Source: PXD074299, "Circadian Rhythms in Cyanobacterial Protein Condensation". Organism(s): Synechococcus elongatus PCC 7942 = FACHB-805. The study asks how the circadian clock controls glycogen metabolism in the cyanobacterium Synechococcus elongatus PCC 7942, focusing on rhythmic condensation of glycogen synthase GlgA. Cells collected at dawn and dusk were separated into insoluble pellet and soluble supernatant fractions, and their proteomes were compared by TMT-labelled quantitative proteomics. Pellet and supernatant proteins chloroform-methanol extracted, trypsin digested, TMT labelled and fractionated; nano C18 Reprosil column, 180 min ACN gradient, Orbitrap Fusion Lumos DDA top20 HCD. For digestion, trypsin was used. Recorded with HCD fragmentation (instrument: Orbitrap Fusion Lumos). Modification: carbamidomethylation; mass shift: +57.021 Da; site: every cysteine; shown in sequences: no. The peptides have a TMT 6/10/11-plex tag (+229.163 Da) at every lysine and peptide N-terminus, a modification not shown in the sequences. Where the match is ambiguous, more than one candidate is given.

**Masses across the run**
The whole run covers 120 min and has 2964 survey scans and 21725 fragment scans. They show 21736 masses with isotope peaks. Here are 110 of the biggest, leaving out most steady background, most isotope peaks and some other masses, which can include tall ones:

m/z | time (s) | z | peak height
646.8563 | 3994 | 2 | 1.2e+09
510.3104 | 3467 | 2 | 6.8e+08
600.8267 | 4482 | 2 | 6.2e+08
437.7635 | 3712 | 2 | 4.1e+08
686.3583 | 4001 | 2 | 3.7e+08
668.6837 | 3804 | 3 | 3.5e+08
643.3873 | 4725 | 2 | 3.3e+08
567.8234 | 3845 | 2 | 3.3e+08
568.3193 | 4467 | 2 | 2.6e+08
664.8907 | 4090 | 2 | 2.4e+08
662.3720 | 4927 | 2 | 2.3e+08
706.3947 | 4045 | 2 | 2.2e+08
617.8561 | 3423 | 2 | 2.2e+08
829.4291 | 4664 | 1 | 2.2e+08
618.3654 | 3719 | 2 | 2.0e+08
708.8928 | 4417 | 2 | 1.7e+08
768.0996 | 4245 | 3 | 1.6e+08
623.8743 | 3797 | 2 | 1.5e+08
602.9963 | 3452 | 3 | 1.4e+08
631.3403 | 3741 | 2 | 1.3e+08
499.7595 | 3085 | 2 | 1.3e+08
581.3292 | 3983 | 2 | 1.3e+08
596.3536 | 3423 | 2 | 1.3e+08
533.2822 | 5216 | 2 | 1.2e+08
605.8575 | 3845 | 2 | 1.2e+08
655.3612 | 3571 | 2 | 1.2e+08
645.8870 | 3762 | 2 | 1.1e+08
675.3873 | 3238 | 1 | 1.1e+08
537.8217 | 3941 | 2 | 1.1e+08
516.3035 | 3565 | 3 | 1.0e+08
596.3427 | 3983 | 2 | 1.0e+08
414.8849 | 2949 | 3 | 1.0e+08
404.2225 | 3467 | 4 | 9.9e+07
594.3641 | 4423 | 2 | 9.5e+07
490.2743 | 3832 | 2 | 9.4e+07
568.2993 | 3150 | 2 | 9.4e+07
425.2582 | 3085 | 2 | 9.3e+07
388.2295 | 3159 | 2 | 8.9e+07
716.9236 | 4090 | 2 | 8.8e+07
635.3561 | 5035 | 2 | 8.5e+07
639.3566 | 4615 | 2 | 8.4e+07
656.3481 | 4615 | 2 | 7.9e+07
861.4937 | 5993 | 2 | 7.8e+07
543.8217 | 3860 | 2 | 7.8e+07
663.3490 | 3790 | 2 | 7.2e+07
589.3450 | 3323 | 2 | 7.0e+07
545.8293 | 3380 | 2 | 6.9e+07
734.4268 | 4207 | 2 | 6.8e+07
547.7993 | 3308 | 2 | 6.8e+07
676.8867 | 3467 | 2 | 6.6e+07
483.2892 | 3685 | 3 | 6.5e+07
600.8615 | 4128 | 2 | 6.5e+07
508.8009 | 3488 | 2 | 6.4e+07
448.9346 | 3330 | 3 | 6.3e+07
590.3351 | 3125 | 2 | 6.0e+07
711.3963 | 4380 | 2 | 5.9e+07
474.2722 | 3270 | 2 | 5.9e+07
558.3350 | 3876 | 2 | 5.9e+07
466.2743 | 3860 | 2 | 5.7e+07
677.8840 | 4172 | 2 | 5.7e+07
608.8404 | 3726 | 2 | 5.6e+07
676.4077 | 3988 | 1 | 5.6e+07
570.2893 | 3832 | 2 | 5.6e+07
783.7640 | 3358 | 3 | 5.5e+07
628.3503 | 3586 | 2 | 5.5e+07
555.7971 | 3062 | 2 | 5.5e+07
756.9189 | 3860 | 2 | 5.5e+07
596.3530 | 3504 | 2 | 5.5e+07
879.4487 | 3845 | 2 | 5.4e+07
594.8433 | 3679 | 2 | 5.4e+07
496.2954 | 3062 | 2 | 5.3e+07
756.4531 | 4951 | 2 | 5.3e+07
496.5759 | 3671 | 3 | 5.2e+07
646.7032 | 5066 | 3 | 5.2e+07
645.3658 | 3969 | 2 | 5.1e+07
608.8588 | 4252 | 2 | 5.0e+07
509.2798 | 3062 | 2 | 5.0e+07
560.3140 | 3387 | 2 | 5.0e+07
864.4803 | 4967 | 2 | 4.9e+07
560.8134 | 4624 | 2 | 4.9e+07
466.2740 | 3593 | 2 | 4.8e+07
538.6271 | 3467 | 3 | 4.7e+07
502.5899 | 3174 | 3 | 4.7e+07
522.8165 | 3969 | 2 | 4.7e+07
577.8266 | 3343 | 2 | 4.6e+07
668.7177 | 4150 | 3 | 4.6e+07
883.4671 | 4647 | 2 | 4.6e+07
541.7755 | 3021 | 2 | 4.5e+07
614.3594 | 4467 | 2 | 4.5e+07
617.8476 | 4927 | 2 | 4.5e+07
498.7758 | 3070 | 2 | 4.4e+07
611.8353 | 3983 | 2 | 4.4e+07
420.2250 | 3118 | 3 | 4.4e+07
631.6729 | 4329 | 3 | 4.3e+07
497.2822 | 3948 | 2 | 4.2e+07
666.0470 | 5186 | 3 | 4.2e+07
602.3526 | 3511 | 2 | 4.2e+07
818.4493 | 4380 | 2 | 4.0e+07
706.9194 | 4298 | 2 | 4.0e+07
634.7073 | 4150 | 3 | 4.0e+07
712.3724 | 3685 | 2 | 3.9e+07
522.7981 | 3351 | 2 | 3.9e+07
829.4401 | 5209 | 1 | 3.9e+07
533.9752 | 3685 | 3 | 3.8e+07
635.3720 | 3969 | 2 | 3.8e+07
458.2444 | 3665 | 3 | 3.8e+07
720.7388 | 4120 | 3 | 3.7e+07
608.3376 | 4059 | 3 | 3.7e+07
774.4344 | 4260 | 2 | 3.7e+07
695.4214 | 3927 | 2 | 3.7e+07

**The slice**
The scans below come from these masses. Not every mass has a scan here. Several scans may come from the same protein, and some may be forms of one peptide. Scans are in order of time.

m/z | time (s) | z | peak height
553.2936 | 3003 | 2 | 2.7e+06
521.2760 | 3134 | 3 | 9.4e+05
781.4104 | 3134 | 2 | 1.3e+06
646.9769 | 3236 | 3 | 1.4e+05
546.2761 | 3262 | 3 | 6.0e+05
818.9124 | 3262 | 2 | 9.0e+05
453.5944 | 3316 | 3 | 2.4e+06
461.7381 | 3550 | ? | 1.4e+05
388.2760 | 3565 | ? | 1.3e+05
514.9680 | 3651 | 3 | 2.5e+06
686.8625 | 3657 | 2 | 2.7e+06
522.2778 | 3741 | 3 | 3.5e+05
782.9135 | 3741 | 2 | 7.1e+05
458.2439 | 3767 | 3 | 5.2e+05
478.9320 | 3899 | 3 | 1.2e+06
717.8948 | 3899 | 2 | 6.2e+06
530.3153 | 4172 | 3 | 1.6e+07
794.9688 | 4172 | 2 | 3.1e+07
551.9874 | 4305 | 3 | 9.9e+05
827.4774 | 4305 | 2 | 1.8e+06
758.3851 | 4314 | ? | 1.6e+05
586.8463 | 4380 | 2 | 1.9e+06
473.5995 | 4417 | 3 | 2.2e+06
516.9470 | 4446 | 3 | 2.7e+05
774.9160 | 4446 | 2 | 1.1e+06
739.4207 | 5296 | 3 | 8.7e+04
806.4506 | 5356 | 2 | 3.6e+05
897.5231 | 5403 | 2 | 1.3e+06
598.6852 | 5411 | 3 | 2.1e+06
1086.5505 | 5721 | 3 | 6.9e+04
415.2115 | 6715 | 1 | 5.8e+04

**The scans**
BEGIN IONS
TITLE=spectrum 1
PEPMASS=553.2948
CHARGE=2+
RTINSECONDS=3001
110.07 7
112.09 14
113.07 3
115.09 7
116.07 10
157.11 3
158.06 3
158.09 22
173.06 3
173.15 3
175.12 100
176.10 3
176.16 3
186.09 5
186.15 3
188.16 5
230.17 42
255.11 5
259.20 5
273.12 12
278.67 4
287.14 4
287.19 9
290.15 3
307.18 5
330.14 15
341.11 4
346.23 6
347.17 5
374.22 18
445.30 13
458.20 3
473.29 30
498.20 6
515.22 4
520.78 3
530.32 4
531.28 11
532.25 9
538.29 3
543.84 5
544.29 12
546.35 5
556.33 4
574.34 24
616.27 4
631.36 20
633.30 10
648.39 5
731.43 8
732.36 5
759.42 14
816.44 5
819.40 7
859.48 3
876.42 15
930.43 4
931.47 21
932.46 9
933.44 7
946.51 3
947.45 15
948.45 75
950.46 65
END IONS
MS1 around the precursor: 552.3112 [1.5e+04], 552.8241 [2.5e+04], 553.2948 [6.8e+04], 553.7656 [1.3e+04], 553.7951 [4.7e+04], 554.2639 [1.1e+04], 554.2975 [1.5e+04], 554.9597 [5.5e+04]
Ranking:
* GSVTGQGDR (0.99)
Peak identities: 175.12 = y1, 230.17 = cleaved tag, 473.29 = b3, 574.34 = b4, 158.09 = y1-17, 931.47 = b8, 631.36 = b5, 374.22 = b2, 330.14 = y3-17, 759.42 = b6, 112.09 = imm. R-17, 445.30 = a3, 273.12 = y2-17, 544.29 = p-18^2, 633.30 = y6, 287.19 = b1, 532.25 = y5, 932.46 = b8+i, 731.43 = a6, 819.40 = y8, 346.23 = a2, 732.36 = y7, 816.44 = b7, 186.09 = int. GQ, 546.35 = a4, 259.20 = a1, 347.17 = y3, 616.27 = y6-17, 287.14 = int. TGQ, 556.33 = b4-18, 515.22 = y5-17, 173.06 = int. GD, 157.11 = y1-18, 290.15 = y2, 458.20 = y4-17

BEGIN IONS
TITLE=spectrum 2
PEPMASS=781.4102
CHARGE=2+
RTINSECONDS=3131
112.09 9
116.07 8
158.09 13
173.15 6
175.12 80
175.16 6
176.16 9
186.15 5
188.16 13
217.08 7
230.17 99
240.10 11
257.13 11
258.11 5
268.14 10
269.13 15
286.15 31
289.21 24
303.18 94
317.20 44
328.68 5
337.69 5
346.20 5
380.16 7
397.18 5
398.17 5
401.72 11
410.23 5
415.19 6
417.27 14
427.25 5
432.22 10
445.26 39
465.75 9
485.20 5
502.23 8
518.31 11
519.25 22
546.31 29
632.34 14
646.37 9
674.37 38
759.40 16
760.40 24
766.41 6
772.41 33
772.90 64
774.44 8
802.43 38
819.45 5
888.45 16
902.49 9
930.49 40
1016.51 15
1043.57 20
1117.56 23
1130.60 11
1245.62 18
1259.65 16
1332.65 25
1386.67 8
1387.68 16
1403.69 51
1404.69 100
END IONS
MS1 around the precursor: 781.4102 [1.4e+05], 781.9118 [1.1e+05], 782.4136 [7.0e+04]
Ranking:
* SQTQQQLSEQR (0.99)
Peak identities: 230.17 = cleaved tag, 303.18 = y2, 175.12 = y1, 772.90 = p-17^2, 317.20 = b1, 930.49 = b6, 445.26 = b2, 674.37 = b4, 802.43 = b5, 772.41 = p-18^2, 286.15 = y2-17, 546.31 = b3, 760.40 = y6, 289.21 = a1, 1117.56 = y9, 519.25 = y4, 1043.57 = b7, 1245.62 = y10, 1259.65 = b9, 888.45 = y7, 1016.51 = y8, 417.27 = a2, 632.34 = y5, 158.09 = y1-17, 257.13 = int. QQ, 240.10 = int. EQ-18, 1130.60 = b8, 518.31 = a3, 432.22 = y3, 646.37 = a4, 112.09 = imm. R-17, 902.49 = a6, 502.23 = y4-17, 774.44 = a5, 217.08 = int. SE, 415.19 = y3-17, 258.11 = int. EQ, 427.25 = b2-18

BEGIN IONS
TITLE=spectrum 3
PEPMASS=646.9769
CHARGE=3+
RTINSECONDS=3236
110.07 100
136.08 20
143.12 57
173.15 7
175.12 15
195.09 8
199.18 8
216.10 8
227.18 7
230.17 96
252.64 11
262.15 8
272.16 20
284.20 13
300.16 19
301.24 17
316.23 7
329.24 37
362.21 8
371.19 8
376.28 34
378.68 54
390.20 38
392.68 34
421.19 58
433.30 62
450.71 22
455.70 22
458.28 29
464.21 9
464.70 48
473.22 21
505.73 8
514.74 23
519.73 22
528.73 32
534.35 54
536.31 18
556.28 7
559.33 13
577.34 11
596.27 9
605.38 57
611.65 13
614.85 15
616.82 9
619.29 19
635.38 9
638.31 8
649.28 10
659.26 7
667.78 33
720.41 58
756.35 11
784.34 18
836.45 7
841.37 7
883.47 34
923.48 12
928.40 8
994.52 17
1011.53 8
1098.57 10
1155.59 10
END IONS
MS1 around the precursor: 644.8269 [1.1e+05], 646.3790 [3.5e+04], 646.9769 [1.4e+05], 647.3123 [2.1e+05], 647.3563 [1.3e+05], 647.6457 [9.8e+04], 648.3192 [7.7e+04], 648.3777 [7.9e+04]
Ranking:
* CPCHGSQYDATGK (0.99)
Peak identities: 110.07 = imm. H, 230.17 = cleaved tag, 433.30 = y2, 421.19 = b5^2, 720.41 = y5, 605.38 = y4, 534.35 = y3, 464.70 = b6^2, 390.20 = b1, 392.68 = b4^2, 883.47 = y6, 376.28 = y1, 667.78 = b9^2, 528.73 = b7^2, 455.70 = b6-18^2, 519.73 = b7-18^2, 136.08 = imm. Y, 619.29 = a3, 784.34 = b4, 756.35 = a4, 1155.59 = y9, 1098.57 = y8, 362.21 = a1, 638.31 = y10-17^2, 195.09 = int. HG, 928.40 = b6, 1011.53 = y7, 216.10 = int. SQ, 659.26 = b9-17^2, 841.37 = b5

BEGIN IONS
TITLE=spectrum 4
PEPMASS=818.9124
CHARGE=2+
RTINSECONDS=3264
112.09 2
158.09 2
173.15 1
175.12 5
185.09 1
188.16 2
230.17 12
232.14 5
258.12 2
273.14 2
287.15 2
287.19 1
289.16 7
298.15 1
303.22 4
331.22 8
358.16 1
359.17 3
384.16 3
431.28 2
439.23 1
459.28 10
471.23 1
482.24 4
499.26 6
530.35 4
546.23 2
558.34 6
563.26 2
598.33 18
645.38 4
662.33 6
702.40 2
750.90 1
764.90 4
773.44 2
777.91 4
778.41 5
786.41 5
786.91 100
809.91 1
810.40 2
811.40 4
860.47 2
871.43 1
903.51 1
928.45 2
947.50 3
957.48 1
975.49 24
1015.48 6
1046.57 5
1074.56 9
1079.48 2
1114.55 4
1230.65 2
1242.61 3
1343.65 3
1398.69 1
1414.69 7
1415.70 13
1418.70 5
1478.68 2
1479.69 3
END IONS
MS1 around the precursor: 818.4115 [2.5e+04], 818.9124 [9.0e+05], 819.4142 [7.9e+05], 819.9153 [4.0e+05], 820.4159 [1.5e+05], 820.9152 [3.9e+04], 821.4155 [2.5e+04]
Ranking:
* TQVSGASDVPSM[+15.9949]GR (0.99)
Peak identities: 786.91 = p-64^2, 975.49 = b8, 598.33 = y6-64, 230.17 = cleaved tag, 459.28 = b2, 1074.56 = b9, 331.22 = b1, 1015.48 = y11-64, 558.34 = b3, 662.33 = y6, 499.26 = y5-64, 1046.57 = a9, 232.14 = y2, 175.12 = y1, 303.22 = a1, 530.35 = a3, 645.38 = b4, 1114.55 = y12-64, 1242.61 = y13-64, 947.50 = a8, 773.44 = b6, 810.40 = p-17^2, 431.28 = a2, 928.45 = y10-64, 702.40 = b5, 563.26 = y5, 546.23 = y5-17, 158.09 = y1-17, 1079.48 = y11, 860.47 = b7, 112.09 = imm. R-17, 809.91 = p-18^2, 957.48 = b8-18, 871.43 = y9-64

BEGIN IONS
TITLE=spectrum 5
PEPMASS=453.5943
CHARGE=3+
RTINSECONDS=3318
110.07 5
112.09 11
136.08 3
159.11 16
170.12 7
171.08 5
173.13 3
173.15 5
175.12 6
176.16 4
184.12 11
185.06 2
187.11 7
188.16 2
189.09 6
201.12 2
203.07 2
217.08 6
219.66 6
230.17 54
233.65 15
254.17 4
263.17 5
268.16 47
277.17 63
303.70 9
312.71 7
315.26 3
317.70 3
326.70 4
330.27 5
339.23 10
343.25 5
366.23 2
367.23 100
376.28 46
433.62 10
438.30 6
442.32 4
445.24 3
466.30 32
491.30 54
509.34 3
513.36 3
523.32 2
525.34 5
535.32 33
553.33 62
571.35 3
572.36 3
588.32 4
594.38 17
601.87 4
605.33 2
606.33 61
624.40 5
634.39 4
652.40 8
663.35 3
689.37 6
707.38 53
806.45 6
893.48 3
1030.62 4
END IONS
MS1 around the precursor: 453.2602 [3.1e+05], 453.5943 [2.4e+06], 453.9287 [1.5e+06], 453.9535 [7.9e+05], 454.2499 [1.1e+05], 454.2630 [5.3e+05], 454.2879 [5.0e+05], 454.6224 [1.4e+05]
Ranking:
* HVSVTDDK (0.99)
Peak identities: 367.23 = b1, 277.17 = b3^2, 553.33 = b3, 606.33 = y3, 230.17 = cleaved tag, 491.30 = y2, 707.38 = y4, 268.16 = b3-18^2, 376.28 = y1, 535.32 = b3-18, 466.30 = b2, 159.11 = int. VS-28, 233.65 = b2^2, 184.12 = b1^2, 339.23 = a1, 652.40 = b4, 187.11 = int. VS, 189.09 = int. TD-28, 217.08 = int. TD, 689.37 = y4-18, 438.30 = a2, 806.45 = y5, 624.40 = a4, 110.07 = imm. H, 525.34 = a3, 634.39 = b4-18, 326.70 = b4^2, 588.32 = y3-18, 317.70 = b4-18^2, 173.13 = int. VT-28, 893.48 = y6, 201.12 = int. VT

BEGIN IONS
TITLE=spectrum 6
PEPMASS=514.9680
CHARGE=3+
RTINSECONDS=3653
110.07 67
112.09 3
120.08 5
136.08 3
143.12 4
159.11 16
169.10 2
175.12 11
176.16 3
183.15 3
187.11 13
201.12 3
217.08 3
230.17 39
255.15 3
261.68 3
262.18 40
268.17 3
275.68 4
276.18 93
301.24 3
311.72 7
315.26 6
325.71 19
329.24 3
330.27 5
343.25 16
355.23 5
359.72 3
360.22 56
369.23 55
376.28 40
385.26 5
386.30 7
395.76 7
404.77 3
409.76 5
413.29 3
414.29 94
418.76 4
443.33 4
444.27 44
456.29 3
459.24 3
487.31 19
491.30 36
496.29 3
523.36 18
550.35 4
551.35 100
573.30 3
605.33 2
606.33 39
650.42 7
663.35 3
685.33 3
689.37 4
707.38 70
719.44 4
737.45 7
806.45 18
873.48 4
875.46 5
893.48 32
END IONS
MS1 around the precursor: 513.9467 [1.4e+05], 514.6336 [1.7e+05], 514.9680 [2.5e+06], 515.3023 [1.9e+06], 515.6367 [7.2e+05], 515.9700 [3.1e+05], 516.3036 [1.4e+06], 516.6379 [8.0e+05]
Compared with scan 5, the neutral mass is about 184.12 Da heavier. Shared peaks include that scan's y1, y2, y3, y4, y5 and y6. Moved by the same mass, divided by the ion's charge: that scan's b1 to 551.35 (b3 here), b1^2 to 276.18 (b3^2 here), b2 to 650.42 (b4 here), b2^2 to 325.71 (b4^2 here), b3 to 737.45 (b5 here).
Ranking:
* LAHVSVTDDK (0.99)
Peak identities: 551.35 = b3, 414.29 = b2, 276.18 = b3^2, 707.38 = y4, 110.07 = imm. H, 360.22 = b5-18^2, 369.23 = b5^2, 376.28 = y1, 606.33 = y3, 230.17 = cleaved tag, 491.30 = y2, 893.48 = y6, 325.71 = b4^2, 523.36 = a3, 806.45 = y5, 159.11 = int. VS-28, 343.25 = b1, 187.11 = int. VS, 386.30 = a2, 650.42 = b4, 737.45 = b5, 315.26 = a1, 875.46 = y6-18, 409.76 = b6-18^2, 418.76 = b6^2, 719.44 = b5-18, 689.37 = y4-18, 201.12 = int. VT, 217.08 = int. TD, 169.10 = int. VS-18

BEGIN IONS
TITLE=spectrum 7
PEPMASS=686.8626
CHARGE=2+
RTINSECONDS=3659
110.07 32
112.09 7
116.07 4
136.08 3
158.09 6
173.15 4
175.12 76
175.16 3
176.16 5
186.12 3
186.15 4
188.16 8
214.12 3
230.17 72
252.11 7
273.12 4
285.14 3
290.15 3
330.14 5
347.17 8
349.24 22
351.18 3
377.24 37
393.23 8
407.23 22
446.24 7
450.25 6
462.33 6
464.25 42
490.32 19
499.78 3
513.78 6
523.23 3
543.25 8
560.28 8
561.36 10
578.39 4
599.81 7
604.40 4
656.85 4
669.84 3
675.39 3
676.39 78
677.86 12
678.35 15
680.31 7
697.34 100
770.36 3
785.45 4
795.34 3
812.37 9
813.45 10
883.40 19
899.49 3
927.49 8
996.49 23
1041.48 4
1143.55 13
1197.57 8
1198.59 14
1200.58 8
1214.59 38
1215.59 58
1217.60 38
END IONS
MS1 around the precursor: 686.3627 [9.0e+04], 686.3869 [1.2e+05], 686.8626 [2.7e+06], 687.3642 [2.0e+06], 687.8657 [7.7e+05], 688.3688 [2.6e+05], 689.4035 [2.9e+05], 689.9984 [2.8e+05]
Ranking:
* FLADHNVGDR (0.99)
Peak identities: 697.34 = y6, 676.39 = b4, 175.12 = y1, 230.17 = cleaved tag, 464.25 = b6^2, 377.24 = b1, 110.07 = imm. H, 996.49 = y9, 349.24 = a1, 407.23 = b5^2, 490.32 = b2, 883.40 = y8, 678.35 = p-17^2, 677.86 = p-18^2, 813.45 = b5, 561.36 = b3, 812.37 = y7, 927.49 = b6, 347.17 = y3, 543.25 = y5-17, 560.28 = y5, 252.11 = int. HN, 446.24 = y4, 680.31 = y6-17, 599.81 = b9^2, 112.09 = imm. R-17, 462.33 = a2, 158.09 = y1-17, 513.78 = b7^2, 330.14 = y3-17, 785.45 = a5, 273.12 = y2-17, 186.12 = int. NV-28, 214.12 = int. NV, 795.34 = y7-17, 290.15 = y2, 899.49 = a6, 351.18 = int. HNV

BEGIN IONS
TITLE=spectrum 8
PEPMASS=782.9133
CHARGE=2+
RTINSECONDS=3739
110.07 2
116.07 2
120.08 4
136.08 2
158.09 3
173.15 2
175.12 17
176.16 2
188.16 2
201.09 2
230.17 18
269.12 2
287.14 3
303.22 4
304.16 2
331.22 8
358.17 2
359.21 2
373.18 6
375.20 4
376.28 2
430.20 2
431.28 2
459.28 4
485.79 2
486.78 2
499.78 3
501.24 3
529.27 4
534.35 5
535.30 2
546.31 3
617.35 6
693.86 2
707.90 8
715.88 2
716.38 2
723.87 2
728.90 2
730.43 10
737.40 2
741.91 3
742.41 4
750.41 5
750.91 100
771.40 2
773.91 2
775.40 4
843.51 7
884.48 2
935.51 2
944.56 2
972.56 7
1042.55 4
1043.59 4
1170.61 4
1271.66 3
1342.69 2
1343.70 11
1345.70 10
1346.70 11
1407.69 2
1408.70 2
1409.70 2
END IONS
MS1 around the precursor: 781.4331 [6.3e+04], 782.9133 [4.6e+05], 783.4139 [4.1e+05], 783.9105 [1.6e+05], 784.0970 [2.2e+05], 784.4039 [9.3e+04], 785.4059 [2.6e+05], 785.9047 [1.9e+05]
Ranking:
* TQSALLEAM[+15.9949]AER (0.99)
Peak identities: 750.91 = p-64^2, 230.17 = cleaved tag, 175.12 = y1, 730.43 = b5, 331.22 = b1, 972.56 = b7, 843.51 = b6, 617.35 = b4, 529.27 = y5-64, 375.20 = y3, 1042.55 = y10-64, 303.22 = a1, 459.28 = b2, 1170.61 = y11-64, 1043.59 = b8, 287.14 = y2-17, 158.09 = y1-17, 546.31 = b3, 944.56 = a7, 304.16 = y2, 773.91 = p-18^2, 771.40 = y7-64, 358.17 = y3-17, 431.28 = a2, 884.48 = y8-64

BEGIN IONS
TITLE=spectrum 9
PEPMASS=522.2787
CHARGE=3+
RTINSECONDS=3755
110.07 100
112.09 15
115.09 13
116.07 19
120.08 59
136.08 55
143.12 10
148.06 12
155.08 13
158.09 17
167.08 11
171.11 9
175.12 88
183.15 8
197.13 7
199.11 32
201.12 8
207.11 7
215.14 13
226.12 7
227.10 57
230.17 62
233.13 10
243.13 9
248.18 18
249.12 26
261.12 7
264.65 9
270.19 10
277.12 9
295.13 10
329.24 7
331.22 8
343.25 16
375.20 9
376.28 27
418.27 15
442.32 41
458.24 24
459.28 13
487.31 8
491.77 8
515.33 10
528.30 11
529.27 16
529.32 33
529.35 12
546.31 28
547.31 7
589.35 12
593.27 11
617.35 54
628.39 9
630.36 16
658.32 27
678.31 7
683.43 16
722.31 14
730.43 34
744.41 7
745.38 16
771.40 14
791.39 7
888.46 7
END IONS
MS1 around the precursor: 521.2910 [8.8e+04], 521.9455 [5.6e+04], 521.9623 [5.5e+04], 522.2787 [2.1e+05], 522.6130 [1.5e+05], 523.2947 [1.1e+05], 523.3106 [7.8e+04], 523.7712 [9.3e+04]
Same neutral mass as scan 8, in a different charge state and at about the same time. Recurring here: that scan's b1, b2, b3, b4, b5, y1 and y3.
Ranking:
* TQSALLEAM[+15.9949]AER (0.99)
Peak identities: 175.12 = y1, 230.17 = cleaved tag, 617.35 = b4, 730.43 = b5, 546.31 = b3, 658.32 = y6-64, 458.24 = y4-64, 158.09 = y1-17, 529.27 = y5-64, 112.09 = imm. R-17, 722.31 = y6, 771.40 = y7-64, 459.28 = b2, 589.35 = a4, 528.30 = b3-18, 593.27 = y5, 375.20 = y3, 331.22 = b1, 547.31 = b3+i
Looks chimeric with: LVSPGHDDGALVR (3+), giving 442.32 = b2, 515.33 = y5, 529.35 = b3, 630.36 = y6, 683.43 = b5, 745.38 = y7

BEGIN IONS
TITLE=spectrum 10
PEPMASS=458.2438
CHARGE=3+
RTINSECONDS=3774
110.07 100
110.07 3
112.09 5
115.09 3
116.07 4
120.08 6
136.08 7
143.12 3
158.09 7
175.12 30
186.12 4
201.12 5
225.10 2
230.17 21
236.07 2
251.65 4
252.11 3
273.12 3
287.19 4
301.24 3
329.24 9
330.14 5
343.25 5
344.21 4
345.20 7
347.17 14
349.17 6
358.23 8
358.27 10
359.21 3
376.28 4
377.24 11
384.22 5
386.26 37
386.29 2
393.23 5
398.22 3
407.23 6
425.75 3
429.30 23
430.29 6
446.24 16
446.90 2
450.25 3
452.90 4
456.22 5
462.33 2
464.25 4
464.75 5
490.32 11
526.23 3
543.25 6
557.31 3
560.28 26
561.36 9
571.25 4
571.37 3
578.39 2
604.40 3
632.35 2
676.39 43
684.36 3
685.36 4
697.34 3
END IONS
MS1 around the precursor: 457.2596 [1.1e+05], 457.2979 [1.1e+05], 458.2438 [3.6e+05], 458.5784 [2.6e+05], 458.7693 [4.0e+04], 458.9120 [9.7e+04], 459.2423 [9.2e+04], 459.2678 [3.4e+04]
Same neutral mass as scan 7, in a different charge state, but 2 min later. Recurring here: that scan's b4, b5^2, b6^2, y1, y3, y4, y5 and y6.
Ranking:
* FLADHNVGDR (0.99)
Peak identities: 110.07 = imm. H, 676.39 = b4, 175.12 = y1, 560.28 = y5, 230.17 = cleaved tag, 446.24 = y4, 347.17 = y3, 490.32 = b2, 377.24 = b1, 561.36 = b3, 158.09 = y1-17, 407.23 = b5^2, 120.08 = imm. F, 349.17 = y6^2, 543.25 = y5-17, 112.09 = imm. R-17, 464.75 = b6^2+i, 330.14 = y3-17, 464.25 = b6^2, 398.22 = b5-18^2, 252.11 = int. HN, 273.12 = y2-17, 697.34 = y6, 462.33 = a2

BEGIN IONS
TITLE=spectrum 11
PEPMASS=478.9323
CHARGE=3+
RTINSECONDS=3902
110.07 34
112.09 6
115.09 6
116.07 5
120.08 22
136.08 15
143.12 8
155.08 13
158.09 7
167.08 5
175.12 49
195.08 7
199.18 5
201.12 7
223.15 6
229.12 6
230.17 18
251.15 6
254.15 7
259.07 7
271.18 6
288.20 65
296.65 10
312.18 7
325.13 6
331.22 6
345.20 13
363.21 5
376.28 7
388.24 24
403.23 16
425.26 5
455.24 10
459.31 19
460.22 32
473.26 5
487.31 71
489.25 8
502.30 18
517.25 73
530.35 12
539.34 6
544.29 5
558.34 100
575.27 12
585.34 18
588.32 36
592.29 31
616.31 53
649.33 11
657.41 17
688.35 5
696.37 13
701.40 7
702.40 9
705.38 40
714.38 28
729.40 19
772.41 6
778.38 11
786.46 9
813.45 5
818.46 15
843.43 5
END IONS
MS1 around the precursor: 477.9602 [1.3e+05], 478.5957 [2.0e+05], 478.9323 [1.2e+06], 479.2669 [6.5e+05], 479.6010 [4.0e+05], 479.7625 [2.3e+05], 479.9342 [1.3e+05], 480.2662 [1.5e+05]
Ranking:
* TGVAVEM[+15.9949]VDLR (0.99)
Peak identities: 558.34 = b4, 487.31 = b3, 288.20 = y2, 175.12 = y1, 714.38 = y6-64, 388.24 = b2, 459.31 = a3, 585.34 = y5-64, 230.17 = cleaved tag, 502.30 = y4, 657.41 = b5, 403.23 = y3, 530.35 = a4, 649.33 = y5, 778.38 = y6, 786.46 = b6, 158.09 = y1-17, 112.09 = imm. R-17, 271.18 = y2-17, 331.22 = b1, 813.45 = y7-64, 473.26 = p-17^3

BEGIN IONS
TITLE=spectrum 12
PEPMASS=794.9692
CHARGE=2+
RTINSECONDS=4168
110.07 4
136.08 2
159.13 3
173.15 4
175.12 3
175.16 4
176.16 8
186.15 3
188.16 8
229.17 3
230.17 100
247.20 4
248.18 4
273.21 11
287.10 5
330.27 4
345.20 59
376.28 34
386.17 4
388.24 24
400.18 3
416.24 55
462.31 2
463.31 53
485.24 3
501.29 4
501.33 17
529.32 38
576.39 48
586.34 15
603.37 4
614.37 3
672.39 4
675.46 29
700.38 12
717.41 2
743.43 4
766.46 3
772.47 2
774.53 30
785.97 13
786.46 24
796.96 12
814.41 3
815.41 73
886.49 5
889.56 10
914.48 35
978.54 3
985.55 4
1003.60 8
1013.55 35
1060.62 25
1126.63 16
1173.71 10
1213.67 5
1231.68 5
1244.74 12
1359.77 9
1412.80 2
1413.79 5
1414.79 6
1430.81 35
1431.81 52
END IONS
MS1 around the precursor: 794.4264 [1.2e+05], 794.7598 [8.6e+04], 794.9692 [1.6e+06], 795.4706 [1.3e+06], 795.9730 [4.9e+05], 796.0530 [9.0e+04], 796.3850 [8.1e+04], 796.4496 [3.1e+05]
Ranking:
* DALGNDVVLSK (0.99)
Peak identities: 230.17 = cleaved tag, 815.41 = b6, 345.20 = b1, 416.24 = b2, 463.31 = y2, 576.39 = y3, 529.32 = b3, 914.48 = b7, 1013.55 = b8, 376.28 = y1, 774.53 = y5, 675.46 = y4, 1060.62 = y8, 388.24 = a2, 786.46 = p-17^2, 501.33 = a3, 1126.63 = b9, 586.34 = b4, 785.97 = p-18^2, 700.38 = b5, 1244.74 = y10, 889.56 = y6, 1173.71 = y9, 1003.60 = y7, 1213.67 = b10, 886.49 = a7, 287.10 = int. GND, 386.17 = int. GNDV, 672.39 = a5, 985.55 = a8, 400.18 = int. LGND

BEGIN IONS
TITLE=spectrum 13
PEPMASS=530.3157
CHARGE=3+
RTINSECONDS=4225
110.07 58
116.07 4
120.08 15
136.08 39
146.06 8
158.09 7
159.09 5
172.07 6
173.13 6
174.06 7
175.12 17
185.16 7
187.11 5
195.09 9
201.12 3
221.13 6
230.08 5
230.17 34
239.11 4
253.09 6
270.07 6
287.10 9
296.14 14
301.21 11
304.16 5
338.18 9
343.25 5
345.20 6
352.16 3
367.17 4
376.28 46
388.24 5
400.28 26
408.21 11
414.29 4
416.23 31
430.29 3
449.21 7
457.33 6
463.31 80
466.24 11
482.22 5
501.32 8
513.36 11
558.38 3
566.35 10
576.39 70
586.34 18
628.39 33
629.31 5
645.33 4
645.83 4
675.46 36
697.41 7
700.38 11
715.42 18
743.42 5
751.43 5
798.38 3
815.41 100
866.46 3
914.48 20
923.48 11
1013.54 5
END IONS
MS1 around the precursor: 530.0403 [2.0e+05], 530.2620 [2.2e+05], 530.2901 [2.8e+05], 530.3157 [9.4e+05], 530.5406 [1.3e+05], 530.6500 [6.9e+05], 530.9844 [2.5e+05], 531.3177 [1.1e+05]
The same neutral mass as scan 12, at another charge. The peaks in common include that scan's b5, b6, b7, b8, y1, y2, y3 and y4.
Ranking:
* DALGNDVVLSK (0.99)
Peak identities: 815.41 = b6, 463.31 = y2, 576.39 = y3, 376.28 = y1, 675.46 = y4, 230.17 = cleaved tag, 416.23 = b2, 914.48 = b7, 586.34 = b4, 700.38 = b5, 287.10 = int. GND, 501.32 = a3, 345.20 = b1, 172.07 = int. GN, 173.13 = int. LS-28, 230.08 = int. ND, 1013.54 = b8, 388.24 = a2, 798.38 = b6-17, 201.12 = int. LS, 558.38 = y3-18

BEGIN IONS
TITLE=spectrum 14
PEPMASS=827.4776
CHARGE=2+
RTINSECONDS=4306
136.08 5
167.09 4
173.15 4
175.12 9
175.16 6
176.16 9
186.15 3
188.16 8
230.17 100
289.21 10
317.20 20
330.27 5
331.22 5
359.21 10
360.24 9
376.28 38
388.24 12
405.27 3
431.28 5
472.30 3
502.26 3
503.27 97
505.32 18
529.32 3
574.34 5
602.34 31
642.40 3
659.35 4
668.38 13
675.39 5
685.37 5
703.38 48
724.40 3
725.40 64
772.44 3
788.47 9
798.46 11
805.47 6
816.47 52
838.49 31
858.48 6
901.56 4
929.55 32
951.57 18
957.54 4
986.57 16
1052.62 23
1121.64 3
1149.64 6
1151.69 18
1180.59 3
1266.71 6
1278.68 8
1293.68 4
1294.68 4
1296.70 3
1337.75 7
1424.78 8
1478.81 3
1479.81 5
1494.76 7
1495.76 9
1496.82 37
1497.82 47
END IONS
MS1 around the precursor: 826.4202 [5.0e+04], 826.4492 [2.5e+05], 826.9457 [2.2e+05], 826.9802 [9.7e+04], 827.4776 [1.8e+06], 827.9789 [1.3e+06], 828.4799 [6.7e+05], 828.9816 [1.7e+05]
Ranking:
* SADVTLIGYEK (0.99)
Peak identities: 230.17 = cleaved tag, 503.27 = b3, 725.40 = y4, 816.47 = b6, 703.38 = b5, 376.28 = y1, 929.55 = b7, 602.34 = b4, 838.49 = y5, 1052.62 = y7, 317.20 = b1, 505.32 = y2, 951.57 = y6, 1151.69 = y8, 986.57 = b8, 668.38 = y3, 388.24 = b2, 798.46 = b6-18, 289.21 = a1, 360.24 = a2, 788.47 = a6, 1278.68 = b10, 1337.75 = y10, 1149.64 = b9, 1266.71 = y9, 574.34 = a4, 675.39 = a5, 685.37 = b5-18, 136.08 = imm. Y, 901.56 = a7, 1121.64 = a9

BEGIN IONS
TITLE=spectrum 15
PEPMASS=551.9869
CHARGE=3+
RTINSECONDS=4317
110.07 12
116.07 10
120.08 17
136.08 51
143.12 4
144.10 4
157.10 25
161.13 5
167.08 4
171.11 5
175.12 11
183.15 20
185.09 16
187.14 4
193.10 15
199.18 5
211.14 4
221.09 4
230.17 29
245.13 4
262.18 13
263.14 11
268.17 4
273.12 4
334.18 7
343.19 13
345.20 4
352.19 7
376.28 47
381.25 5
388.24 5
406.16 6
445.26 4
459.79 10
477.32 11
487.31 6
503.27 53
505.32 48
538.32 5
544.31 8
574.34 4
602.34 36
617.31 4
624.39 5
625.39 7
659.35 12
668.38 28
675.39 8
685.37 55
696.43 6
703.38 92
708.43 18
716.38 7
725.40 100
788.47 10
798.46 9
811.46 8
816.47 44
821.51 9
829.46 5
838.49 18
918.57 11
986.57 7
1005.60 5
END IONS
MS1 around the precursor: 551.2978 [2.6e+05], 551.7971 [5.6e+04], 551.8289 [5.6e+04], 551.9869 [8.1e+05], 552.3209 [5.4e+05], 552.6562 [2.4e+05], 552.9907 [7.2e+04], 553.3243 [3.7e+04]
Same neutral mass as scan 14, at another charge and at about the same time. Recurring here: scan 14's b5, b6, b8, y1, y2, y3, y4 and y5.
Ranking:
* SADVTLIGYEK (0.99)
Peak identities: 725.40 = y4, 703.38 = b5, 685.37 = b5-18, 503.27 = b3, 136.08 = imm. Y, 505.32 = y2, 376.28 = y1, 816.47 = b6, 602.34 = b4, 230.17 = cleaved tag, 668.38 = y3, 838.49 = y5, 193.10 = int. GY-28, 788.47 = a6, 798.46 = b6-18, 675.39 = a5, 986.57 = b8, 334.18 = int. IGY, 487.31 = y2-18, 388.24 = b2, 171.11 = int. IG, 143.12 = int. IG-28, 574.34 = a4, 221.09 = int. GY

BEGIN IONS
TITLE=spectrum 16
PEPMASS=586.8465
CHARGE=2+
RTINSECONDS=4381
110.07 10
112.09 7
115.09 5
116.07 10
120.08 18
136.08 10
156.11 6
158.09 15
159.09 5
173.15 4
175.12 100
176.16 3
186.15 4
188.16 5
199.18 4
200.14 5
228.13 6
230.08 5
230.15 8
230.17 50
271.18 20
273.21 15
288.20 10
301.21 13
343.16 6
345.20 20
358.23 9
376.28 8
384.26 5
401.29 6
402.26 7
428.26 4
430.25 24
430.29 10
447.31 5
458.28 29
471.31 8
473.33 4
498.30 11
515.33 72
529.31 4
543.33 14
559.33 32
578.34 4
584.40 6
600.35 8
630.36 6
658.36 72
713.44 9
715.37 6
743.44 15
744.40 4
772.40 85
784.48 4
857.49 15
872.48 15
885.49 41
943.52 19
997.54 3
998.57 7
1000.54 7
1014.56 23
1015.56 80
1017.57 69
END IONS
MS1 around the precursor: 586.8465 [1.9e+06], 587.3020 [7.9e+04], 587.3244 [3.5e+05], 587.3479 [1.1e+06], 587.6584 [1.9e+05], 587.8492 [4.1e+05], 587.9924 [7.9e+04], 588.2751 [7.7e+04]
Ranking:
* AELDNLIR (0.99)
Peak identities: 175.12 = y1, 772.40 = b5, 658.36 = b4, 515.33 = y4, 230.17 = cleaved tag, 885.49 = b6, 430.25 = b2, 271.18 = y2-17, 158.09 = y1-17, 743.44 = y6, 273.21 = a1, 857.49 = a6, 872.48 = y7, 543.33 = b3, 301.21 = b1, 498.30 = y4-17, 288.20 = y2, 402.26 = a2, 112.09 = imm. R-17, 998.57 = b7, 401.29 = y3, 228.13 = int. NL, 630.36 = y5, 343.16 = int. LDN, 384.26 = y3-17, 200.14 = int. NL-28, 230.08 = int. DN, 744.40 = a5
Looks chimeric with: QILEANFDATGPVR (3+), giving 428.26 = y4, 471.31 = b2, 529.31 = y5, 584.40 = b3, 600.35 = y6, 713.44 = b4, 715.37 = y7, 784.48 = b5

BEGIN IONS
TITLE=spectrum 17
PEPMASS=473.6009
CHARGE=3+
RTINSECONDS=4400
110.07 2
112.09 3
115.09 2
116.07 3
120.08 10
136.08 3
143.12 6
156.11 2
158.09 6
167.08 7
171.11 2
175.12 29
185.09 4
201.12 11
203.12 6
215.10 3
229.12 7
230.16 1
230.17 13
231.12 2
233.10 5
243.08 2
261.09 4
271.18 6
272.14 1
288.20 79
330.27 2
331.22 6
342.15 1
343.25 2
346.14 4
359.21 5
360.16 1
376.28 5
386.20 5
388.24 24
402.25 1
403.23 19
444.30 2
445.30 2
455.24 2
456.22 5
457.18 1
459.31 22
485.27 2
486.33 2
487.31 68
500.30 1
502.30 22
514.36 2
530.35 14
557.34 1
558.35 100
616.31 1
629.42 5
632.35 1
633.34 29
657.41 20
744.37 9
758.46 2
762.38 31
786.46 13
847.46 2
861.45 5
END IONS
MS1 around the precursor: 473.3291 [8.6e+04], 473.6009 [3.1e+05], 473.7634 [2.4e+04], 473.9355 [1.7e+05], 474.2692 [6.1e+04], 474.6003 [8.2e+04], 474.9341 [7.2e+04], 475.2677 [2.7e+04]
Relative to scan 11, this peptide measures about 15.99 Da lighter. Recurring here: that scan's b3, b4, b5, b6, y1, y2, y3 and y4. Shifted by that mass: scan 11's y5 to 633.34, y6 to 762.38.
Ranking:
* TGVAVEMVDLR (0.99)
Peak identities: 558.35 = b4, 288.20 = y2, 487.31 = b3, 762.38 = y6, 633.34 = y5, 175.12 = y1, 388.24 = b2, 459.31 = a3, 502.30 = y4, 657.41 = b5, 403.23 = y3, 530.35 = a4, 230.17 = cleaved tag, 786.46 = b6, 201.12 = int. VE-28, 744.37 = y6-18, 229.12 = int. VE, 271.18 = y2-17, 158.09 = y1-17, 143.12 = int. VA-28, 203.12 = int. MV-28, 331.22 = b1, 233.10 = int. EM-28, 861.45 = y7, 629.42 = a5, 386.20 = y3-17, 261.09 = int. EM, 346.14 = int. MVD, 112.09 = imm. R-17, 215.10 = int. VD, 171.11 = int. VA, 485.27 = y4-17, 758.46 = a6, 231.12 = int. MV, 243.08 = int. EM-18, 360.16 = int. VEM, 342.15 = int. VEM-18, 616.31 = y5-17

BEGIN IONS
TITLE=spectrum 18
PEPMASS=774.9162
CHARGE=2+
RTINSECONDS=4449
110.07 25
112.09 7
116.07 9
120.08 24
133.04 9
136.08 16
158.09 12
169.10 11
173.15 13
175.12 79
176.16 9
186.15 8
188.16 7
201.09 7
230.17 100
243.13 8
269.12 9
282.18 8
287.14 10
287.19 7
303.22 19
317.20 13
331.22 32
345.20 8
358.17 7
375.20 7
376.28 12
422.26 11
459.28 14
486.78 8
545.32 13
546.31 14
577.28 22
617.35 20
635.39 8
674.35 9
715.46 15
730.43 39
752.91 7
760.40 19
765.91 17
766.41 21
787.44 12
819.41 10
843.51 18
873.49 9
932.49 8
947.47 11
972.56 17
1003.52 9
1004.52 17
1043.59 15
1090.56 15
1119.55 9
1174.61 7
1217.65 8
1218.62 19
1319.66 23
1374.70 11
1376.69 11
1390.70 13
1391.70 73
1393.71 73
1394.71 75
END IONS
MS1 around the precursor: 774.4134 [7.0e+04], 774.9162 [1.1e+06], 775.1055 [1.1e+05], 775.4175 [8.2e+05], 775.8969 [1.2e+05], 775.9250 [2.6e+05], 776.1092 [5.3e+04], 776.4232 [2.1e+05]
Compared with scan 8, the neutral mass is about 15.99 Da lighter. Shared peaks include that scan's b3, b4, b5, b6, b7, b8, y1 and y3.
Ranking:
* TQSALLEAMAER (0.99)
Peak identities: 230.17 = cleaved tag, 175.12 = y1, 730.43 = b5, 331.22 = b1, 577.28 = y5, 766.41 = p-17^2, 617.35 = b4, 303.22 = a1, 1218.62 = y11, 843.51 = b6, 972.56 = b7, 765.91 = p-18^2, 1043.59 = b8, 1090.56 = y10, 546.31 = b3, 459.28 = b2, 158.09 = y1-17, 287.14 = y2-17, 819.41 = y7, 1003.52 = y9, 932.49 = y8, 112.09 = imm. R-17, 375.20 = y3, 358.17 = y3-17

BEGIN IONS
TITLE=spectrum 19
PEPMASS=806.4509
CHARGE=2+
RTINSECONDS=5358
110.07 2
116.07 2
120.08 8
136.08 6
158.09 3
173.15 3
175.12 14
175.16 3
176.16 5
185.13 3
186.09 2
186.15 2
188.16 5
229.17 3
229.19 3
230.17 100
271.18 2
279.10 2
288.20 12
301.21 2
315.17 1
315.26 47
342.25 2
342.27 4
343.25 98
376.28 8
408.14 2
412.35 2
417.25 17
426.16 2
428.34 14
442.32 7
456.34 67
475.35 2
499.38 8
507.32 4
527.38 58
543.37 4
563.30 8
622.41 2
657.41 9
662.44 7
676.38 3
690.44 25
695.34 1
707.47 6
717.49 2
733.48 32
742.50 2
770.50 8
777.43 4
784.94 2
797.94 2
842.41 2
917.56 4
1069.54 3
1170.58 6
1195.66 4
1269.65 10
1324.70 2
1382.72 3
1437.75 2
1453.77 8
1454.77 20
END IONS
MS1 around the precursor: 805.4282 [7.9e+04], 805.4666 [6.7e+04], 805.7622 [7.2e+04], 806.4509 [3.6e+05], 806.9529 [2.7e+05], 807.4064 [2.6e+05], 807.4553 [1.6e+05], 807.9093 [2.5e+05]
Ranking:
* IVTNLFYDELR (0.99)
Peak identities: 230.17 = cleaved tag, 343.25 = b1, 315.26 = a1, 417.25 = y3, 175.12 = y1, 288.20 = y2, 1269.65 = y10, 657.41 = b4, 770.50 = b5, 120.08 = imm. F, 442.32 = b2, 136.08 = imm. Y, 1170.58 = y9, 917.56 = b6, 543.37 = b3, 1195.66 = b8, 158.09 = y1-17, 1069.54 = y8, 1324.70 = b9, 271.18 = y2-17, 408.14 = int. YDE, 842.41 = y6, 426.16 = int. FYD, 742.50 = a5, 797.94 = p-17^2, 695.34 = y5, 315.17 = int. VTN

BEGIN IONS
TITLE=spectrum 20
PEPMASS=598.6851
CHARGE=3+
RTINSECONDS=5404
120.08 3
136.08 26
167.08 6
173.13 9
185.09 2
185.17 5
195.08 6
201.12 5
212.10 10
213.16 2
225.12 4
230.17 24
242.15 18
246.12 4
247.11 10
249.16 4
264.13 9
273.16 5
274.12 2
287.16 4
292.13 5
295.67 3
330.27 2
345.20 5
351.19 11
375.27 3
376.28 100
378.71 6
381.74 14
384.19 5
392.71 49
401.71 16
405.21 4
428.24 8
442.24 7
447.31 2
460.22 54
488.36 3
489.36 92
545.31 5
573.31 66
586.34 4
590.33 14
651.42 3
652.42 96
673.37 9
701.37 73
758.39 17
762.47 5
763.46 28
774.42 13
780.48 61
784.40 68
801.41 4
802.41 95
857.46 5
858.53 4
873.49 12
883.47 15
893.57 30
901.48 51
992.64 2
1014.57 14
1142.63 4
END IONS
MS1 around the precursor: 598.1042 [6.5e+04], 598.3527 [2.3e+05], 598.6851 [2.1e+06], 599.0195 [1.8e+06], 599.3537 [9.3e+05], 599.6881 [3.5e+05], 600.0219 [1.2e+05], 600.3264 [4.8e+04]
Ranking:
* DDLQTVIQYLK (0.99)
Peak identities: 376.28 = y1, 652.42 = y3, 802.41 = b5, 489.36 = y2, 701.37 = b4, 784.40 = b5-18, 573.31 = b3, 780.48 = y4, 460.22 = b2, 901.48 = b6, 893.57 = y5, 763.46 = y4-17, 136.08 = imm. Y, 230.17 = cleaved tag, 242.15 = int. LQ, 883.47 = b6-18, 1014.57 = b7, 774.42 = a5, 873.49 = a6, 673.37 = a4, 173.13 = int. TV-28, 264.13 = int. QY-28, 345.20 = b1, 545.31 = a3, 185.17 = int. VI-28, 201.12 = int. TV, 762.47 = y4-18, 292.13 = int. QY, 1142.63 = b8, 405.21 = int. IQY, 213.16 = int. VI, 992.64 = y6

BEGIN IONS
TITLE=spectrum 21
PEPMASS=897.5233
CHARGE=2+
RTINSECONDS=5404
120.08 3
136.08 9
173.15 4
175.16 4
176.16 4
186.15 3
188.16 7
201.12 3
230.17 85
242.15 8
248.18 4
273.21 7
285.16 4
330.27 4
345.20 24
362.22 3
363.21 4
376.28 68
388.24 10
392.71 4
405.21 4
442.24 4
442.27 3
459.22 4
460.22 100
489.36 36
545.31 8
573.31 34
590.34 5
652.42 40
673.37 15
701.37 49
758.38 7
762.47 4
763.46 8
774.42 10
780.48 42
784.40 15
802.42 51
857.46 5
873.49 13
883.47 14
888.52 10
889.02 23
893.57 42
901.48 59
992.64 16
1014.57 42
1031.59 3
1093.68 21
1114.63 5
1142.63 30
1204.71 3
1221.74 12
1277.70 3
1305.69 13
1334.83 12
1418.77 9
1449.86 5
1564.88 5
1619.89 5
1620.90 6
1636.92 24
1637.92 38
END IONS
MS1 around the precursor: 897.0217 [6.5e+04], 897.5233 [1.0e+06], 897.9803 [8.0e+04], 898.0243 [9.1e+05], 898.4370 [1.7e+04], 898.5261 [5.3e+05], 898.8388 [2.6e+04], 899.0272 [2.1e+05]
The same neutral mass as scan 20, in a different charge state and at about the same time. The peaks in common include scan 20's b7, b8, y1, y2, y3, y4, y5 and y6.
Ranking:
* DDLQTVIQYLK (0.99)
Peak identities: 460.22 = b2, 230.17 = cleaved tag, 376.28 = y1, 901.48 = b6, 802.42 = b5, 701.37 = b4, 780.48 = y4, 1014.57 = b7, 893.57 = y5, 652.42 = y3, 489.36 = y2, 573.31 = b3, 1142.63 = b8, 345.20 = b1, 889.02 = p-17^2, 1093.68 = y7, 992.64 = y6, 784.40 = b5-18, 673.37 = a4, 883.47 = b6-18, 1305.69 = b9, 873.49 = a6, 1221.74 = y8, 1334.83 = y9, 888.52 = p-18^2, 774.42 = a5, 136.08 = imm. Y, 1418.77 = b10, 763.46 = y4-17, 242.15 = int. LQ, 545.31 = a3, 1114.63 = a8, 1449.86 = y10, 762.47 = y4-18, 405.21 = int. IQY, 201.12 = int. TV, 442.27 = int. LQTV, 1204.71 = y8-17, 1277.70 = a9

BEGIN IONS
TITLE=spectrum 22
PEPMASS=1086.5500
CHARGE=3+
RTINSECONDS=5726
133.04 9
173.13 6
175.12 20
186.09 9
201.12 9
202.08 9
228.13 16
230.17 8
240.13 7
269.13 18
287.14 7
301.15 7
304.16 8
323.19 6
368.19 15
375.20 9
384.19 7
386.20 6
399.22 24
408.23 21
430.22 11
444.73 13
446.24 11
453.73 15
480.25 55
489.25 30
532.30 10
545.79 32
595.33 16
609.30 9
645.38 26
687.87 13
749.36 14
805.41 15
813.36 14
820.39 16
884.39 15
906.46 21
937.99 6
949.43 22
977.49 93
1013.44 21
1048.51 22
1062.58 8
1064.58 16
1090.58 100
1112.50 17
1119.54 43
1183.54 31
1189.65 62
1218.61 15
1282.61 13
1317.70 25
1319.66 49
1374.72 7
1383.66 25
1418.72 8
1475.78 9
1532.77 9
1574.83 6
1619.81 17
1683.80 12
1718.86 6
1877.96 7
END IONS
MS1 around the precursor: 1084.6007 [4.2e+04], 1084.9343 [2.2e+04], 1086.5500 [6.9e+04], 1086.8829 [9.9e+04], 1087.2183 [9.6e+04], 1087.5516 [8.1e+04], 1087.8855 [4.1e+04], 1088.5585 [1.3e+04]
Ranking:
* TGSGLCTAIVQGTVSNVTVAVEAGM[+15.9949]YAAER (0.99)
Peak identities: 1090.58 = b9, 977.49 = b8, 1189.65 = b10, 1319.66 = y13-64, 1119.54 = y11-64, 1183.54 = y11, 645.38 = b5, 1383.66 = y13, 1317.70 = b11, 399.22 = int. VAVE, 949.43 = y9-64, 1048.51 = y10-64, 906.46 = b7, 1013.44 = y9, 175.12 = y1, 1619.81 = y16-64, 1112.50 = y10, 228.13 = int. VQ, 820.39 = y8-64, 884.39 = y8, 1218.61 = y24-17^2, 805.41 = b6, 749.36 = y7-64, 813.36 = y7, 1282.61 = y12, 1683.80 = y16, 446.24 = y4, 532.30 = b4, 202.08 = int. SN, 1532.77 = y15-64, 375.20 = y3, 1475.78 = b13, 186.09 = int. QG, 609.30 = y5, 201.12 = int. TV, 133.04 = imm. C(cam), 1418.72 = y14-64, 230.17 = cleaved tag, 1062.58 = a9, 304.16 = y2, 287.14 = y2-17, 1374.72 = b12, 301.15 = int. VSN, 386.20 = int. VQGT, 173.13 = int. TV-28, 1718.86 = y17-64

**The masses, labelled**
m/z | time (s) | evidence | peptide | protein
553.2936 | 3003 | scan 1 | GSVTGQGDR | MoxR protein-like (Q31M10)
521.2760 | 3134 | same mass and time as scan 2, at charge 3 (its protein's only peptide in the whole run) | SQTQQQLSEQR | Uncharacterized protein (Q31LN3) (rests on one peptide)
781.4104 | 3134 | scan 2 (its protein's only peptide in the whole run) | SQTQQQLSEQR | Uncharacterized protein (Q31LN3) (rests on one peptide)
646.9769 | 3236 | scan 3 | CPCHGSQYDATGK | petC
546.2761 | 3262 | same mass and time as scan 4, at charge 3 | TQVSGASDVPSM[+15.9949]GR | petC
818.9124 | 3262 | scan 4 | TQVSGASDVPSM[+15.9949]GR | petC
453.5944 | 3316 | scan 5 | HVSVTDDK | petC
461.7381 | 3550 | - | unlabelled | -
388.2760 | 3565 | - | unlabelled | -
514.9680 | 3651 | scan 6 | LAHVSVTDDK | petC
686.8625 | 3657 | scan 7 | FLADHNVGDR | petC
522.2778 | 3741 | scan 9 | TQSALLEAM[+15.9949]AER | MoxR protein-like (Q31M10)
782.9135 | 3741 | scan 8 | TQSALLEAM[+15.9949]AER | MoxR protein-like (Q31M10)
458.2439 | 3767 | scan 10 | FLADHNVGDR | petC
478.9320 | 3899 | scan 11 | TGVAVEM[+15.9949]VDLR | Flavoprotein (Q31M80)
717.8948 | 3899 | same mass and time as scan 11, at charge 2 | TGVAVEM[+15.9949]VDLR | Flavoprotein (Q31M80)
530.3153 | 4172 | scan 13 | DALGNDVVLSK | petC
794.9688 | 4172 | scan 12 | DALGNDVVLSK | petC
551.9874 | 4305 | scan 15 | SADVTLIGYEK | ccmO
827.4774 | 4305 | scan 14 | SADVTLIGYEK | ccmO
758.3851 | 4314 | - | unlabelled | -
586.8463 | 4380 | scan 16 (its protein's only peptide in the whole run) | AELDNLIR | N-acetyltransferase domain-containing protein (Q31S82) (rests on one peptide)
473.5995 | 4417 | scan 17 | TGVAVEMVDLR | Flavoprotein (Q31M80)
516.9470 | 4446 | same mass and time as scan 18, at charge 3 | TQSALLEAMAER | MoxR protein-like (Q31M10)
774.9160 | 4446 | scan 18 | TQSALLEAMAER | MoxR protein-like (Q31M10)
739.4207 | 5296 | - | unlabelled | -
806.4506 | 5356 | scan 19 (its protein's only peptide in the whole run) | IVTNLFYDELR | Sigma-24 (FecI-like) (Q31LW6) (rests on one peptide)
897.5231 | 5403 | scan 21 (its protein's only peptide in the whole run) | DDLQTVIQYLK | Synpcc7942_0865 (rests on one peptide)
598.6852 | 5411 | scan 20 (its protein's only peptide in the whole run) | DDLQTVIQYLK | Synpcc7942_0865 (rests on one peptide)
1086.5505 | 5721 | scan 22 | TGSGLCTAIVQGTVSNVTVAVEAGM[+15.9949]YAAER | ccmO
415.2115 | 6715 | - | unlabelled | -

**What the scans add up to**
- Scans 1, 8, 9 and 18: 2 peptides of MoxR protein-like (Synpcc7942_1879, Q31M10). These scans cover residues 120-131 and 290-298 of its 312 residues.
- Scans 3, 4, 5, 6, 7, 10, 12 and 13: 6 peptides of Cytochrome b6-f complex iron-sulfur subunit (petC, Q31NV7). These scans cover residues 2-15, 58-78, 126-138 and 150-159 of its 179 residues.
- Scans 14, 15 and 22: 2 peptides of Carboxysome assembly protein CcmO (ccmO, P46205). These scans cover residues 38-48 and 153-182 of its 276 residues.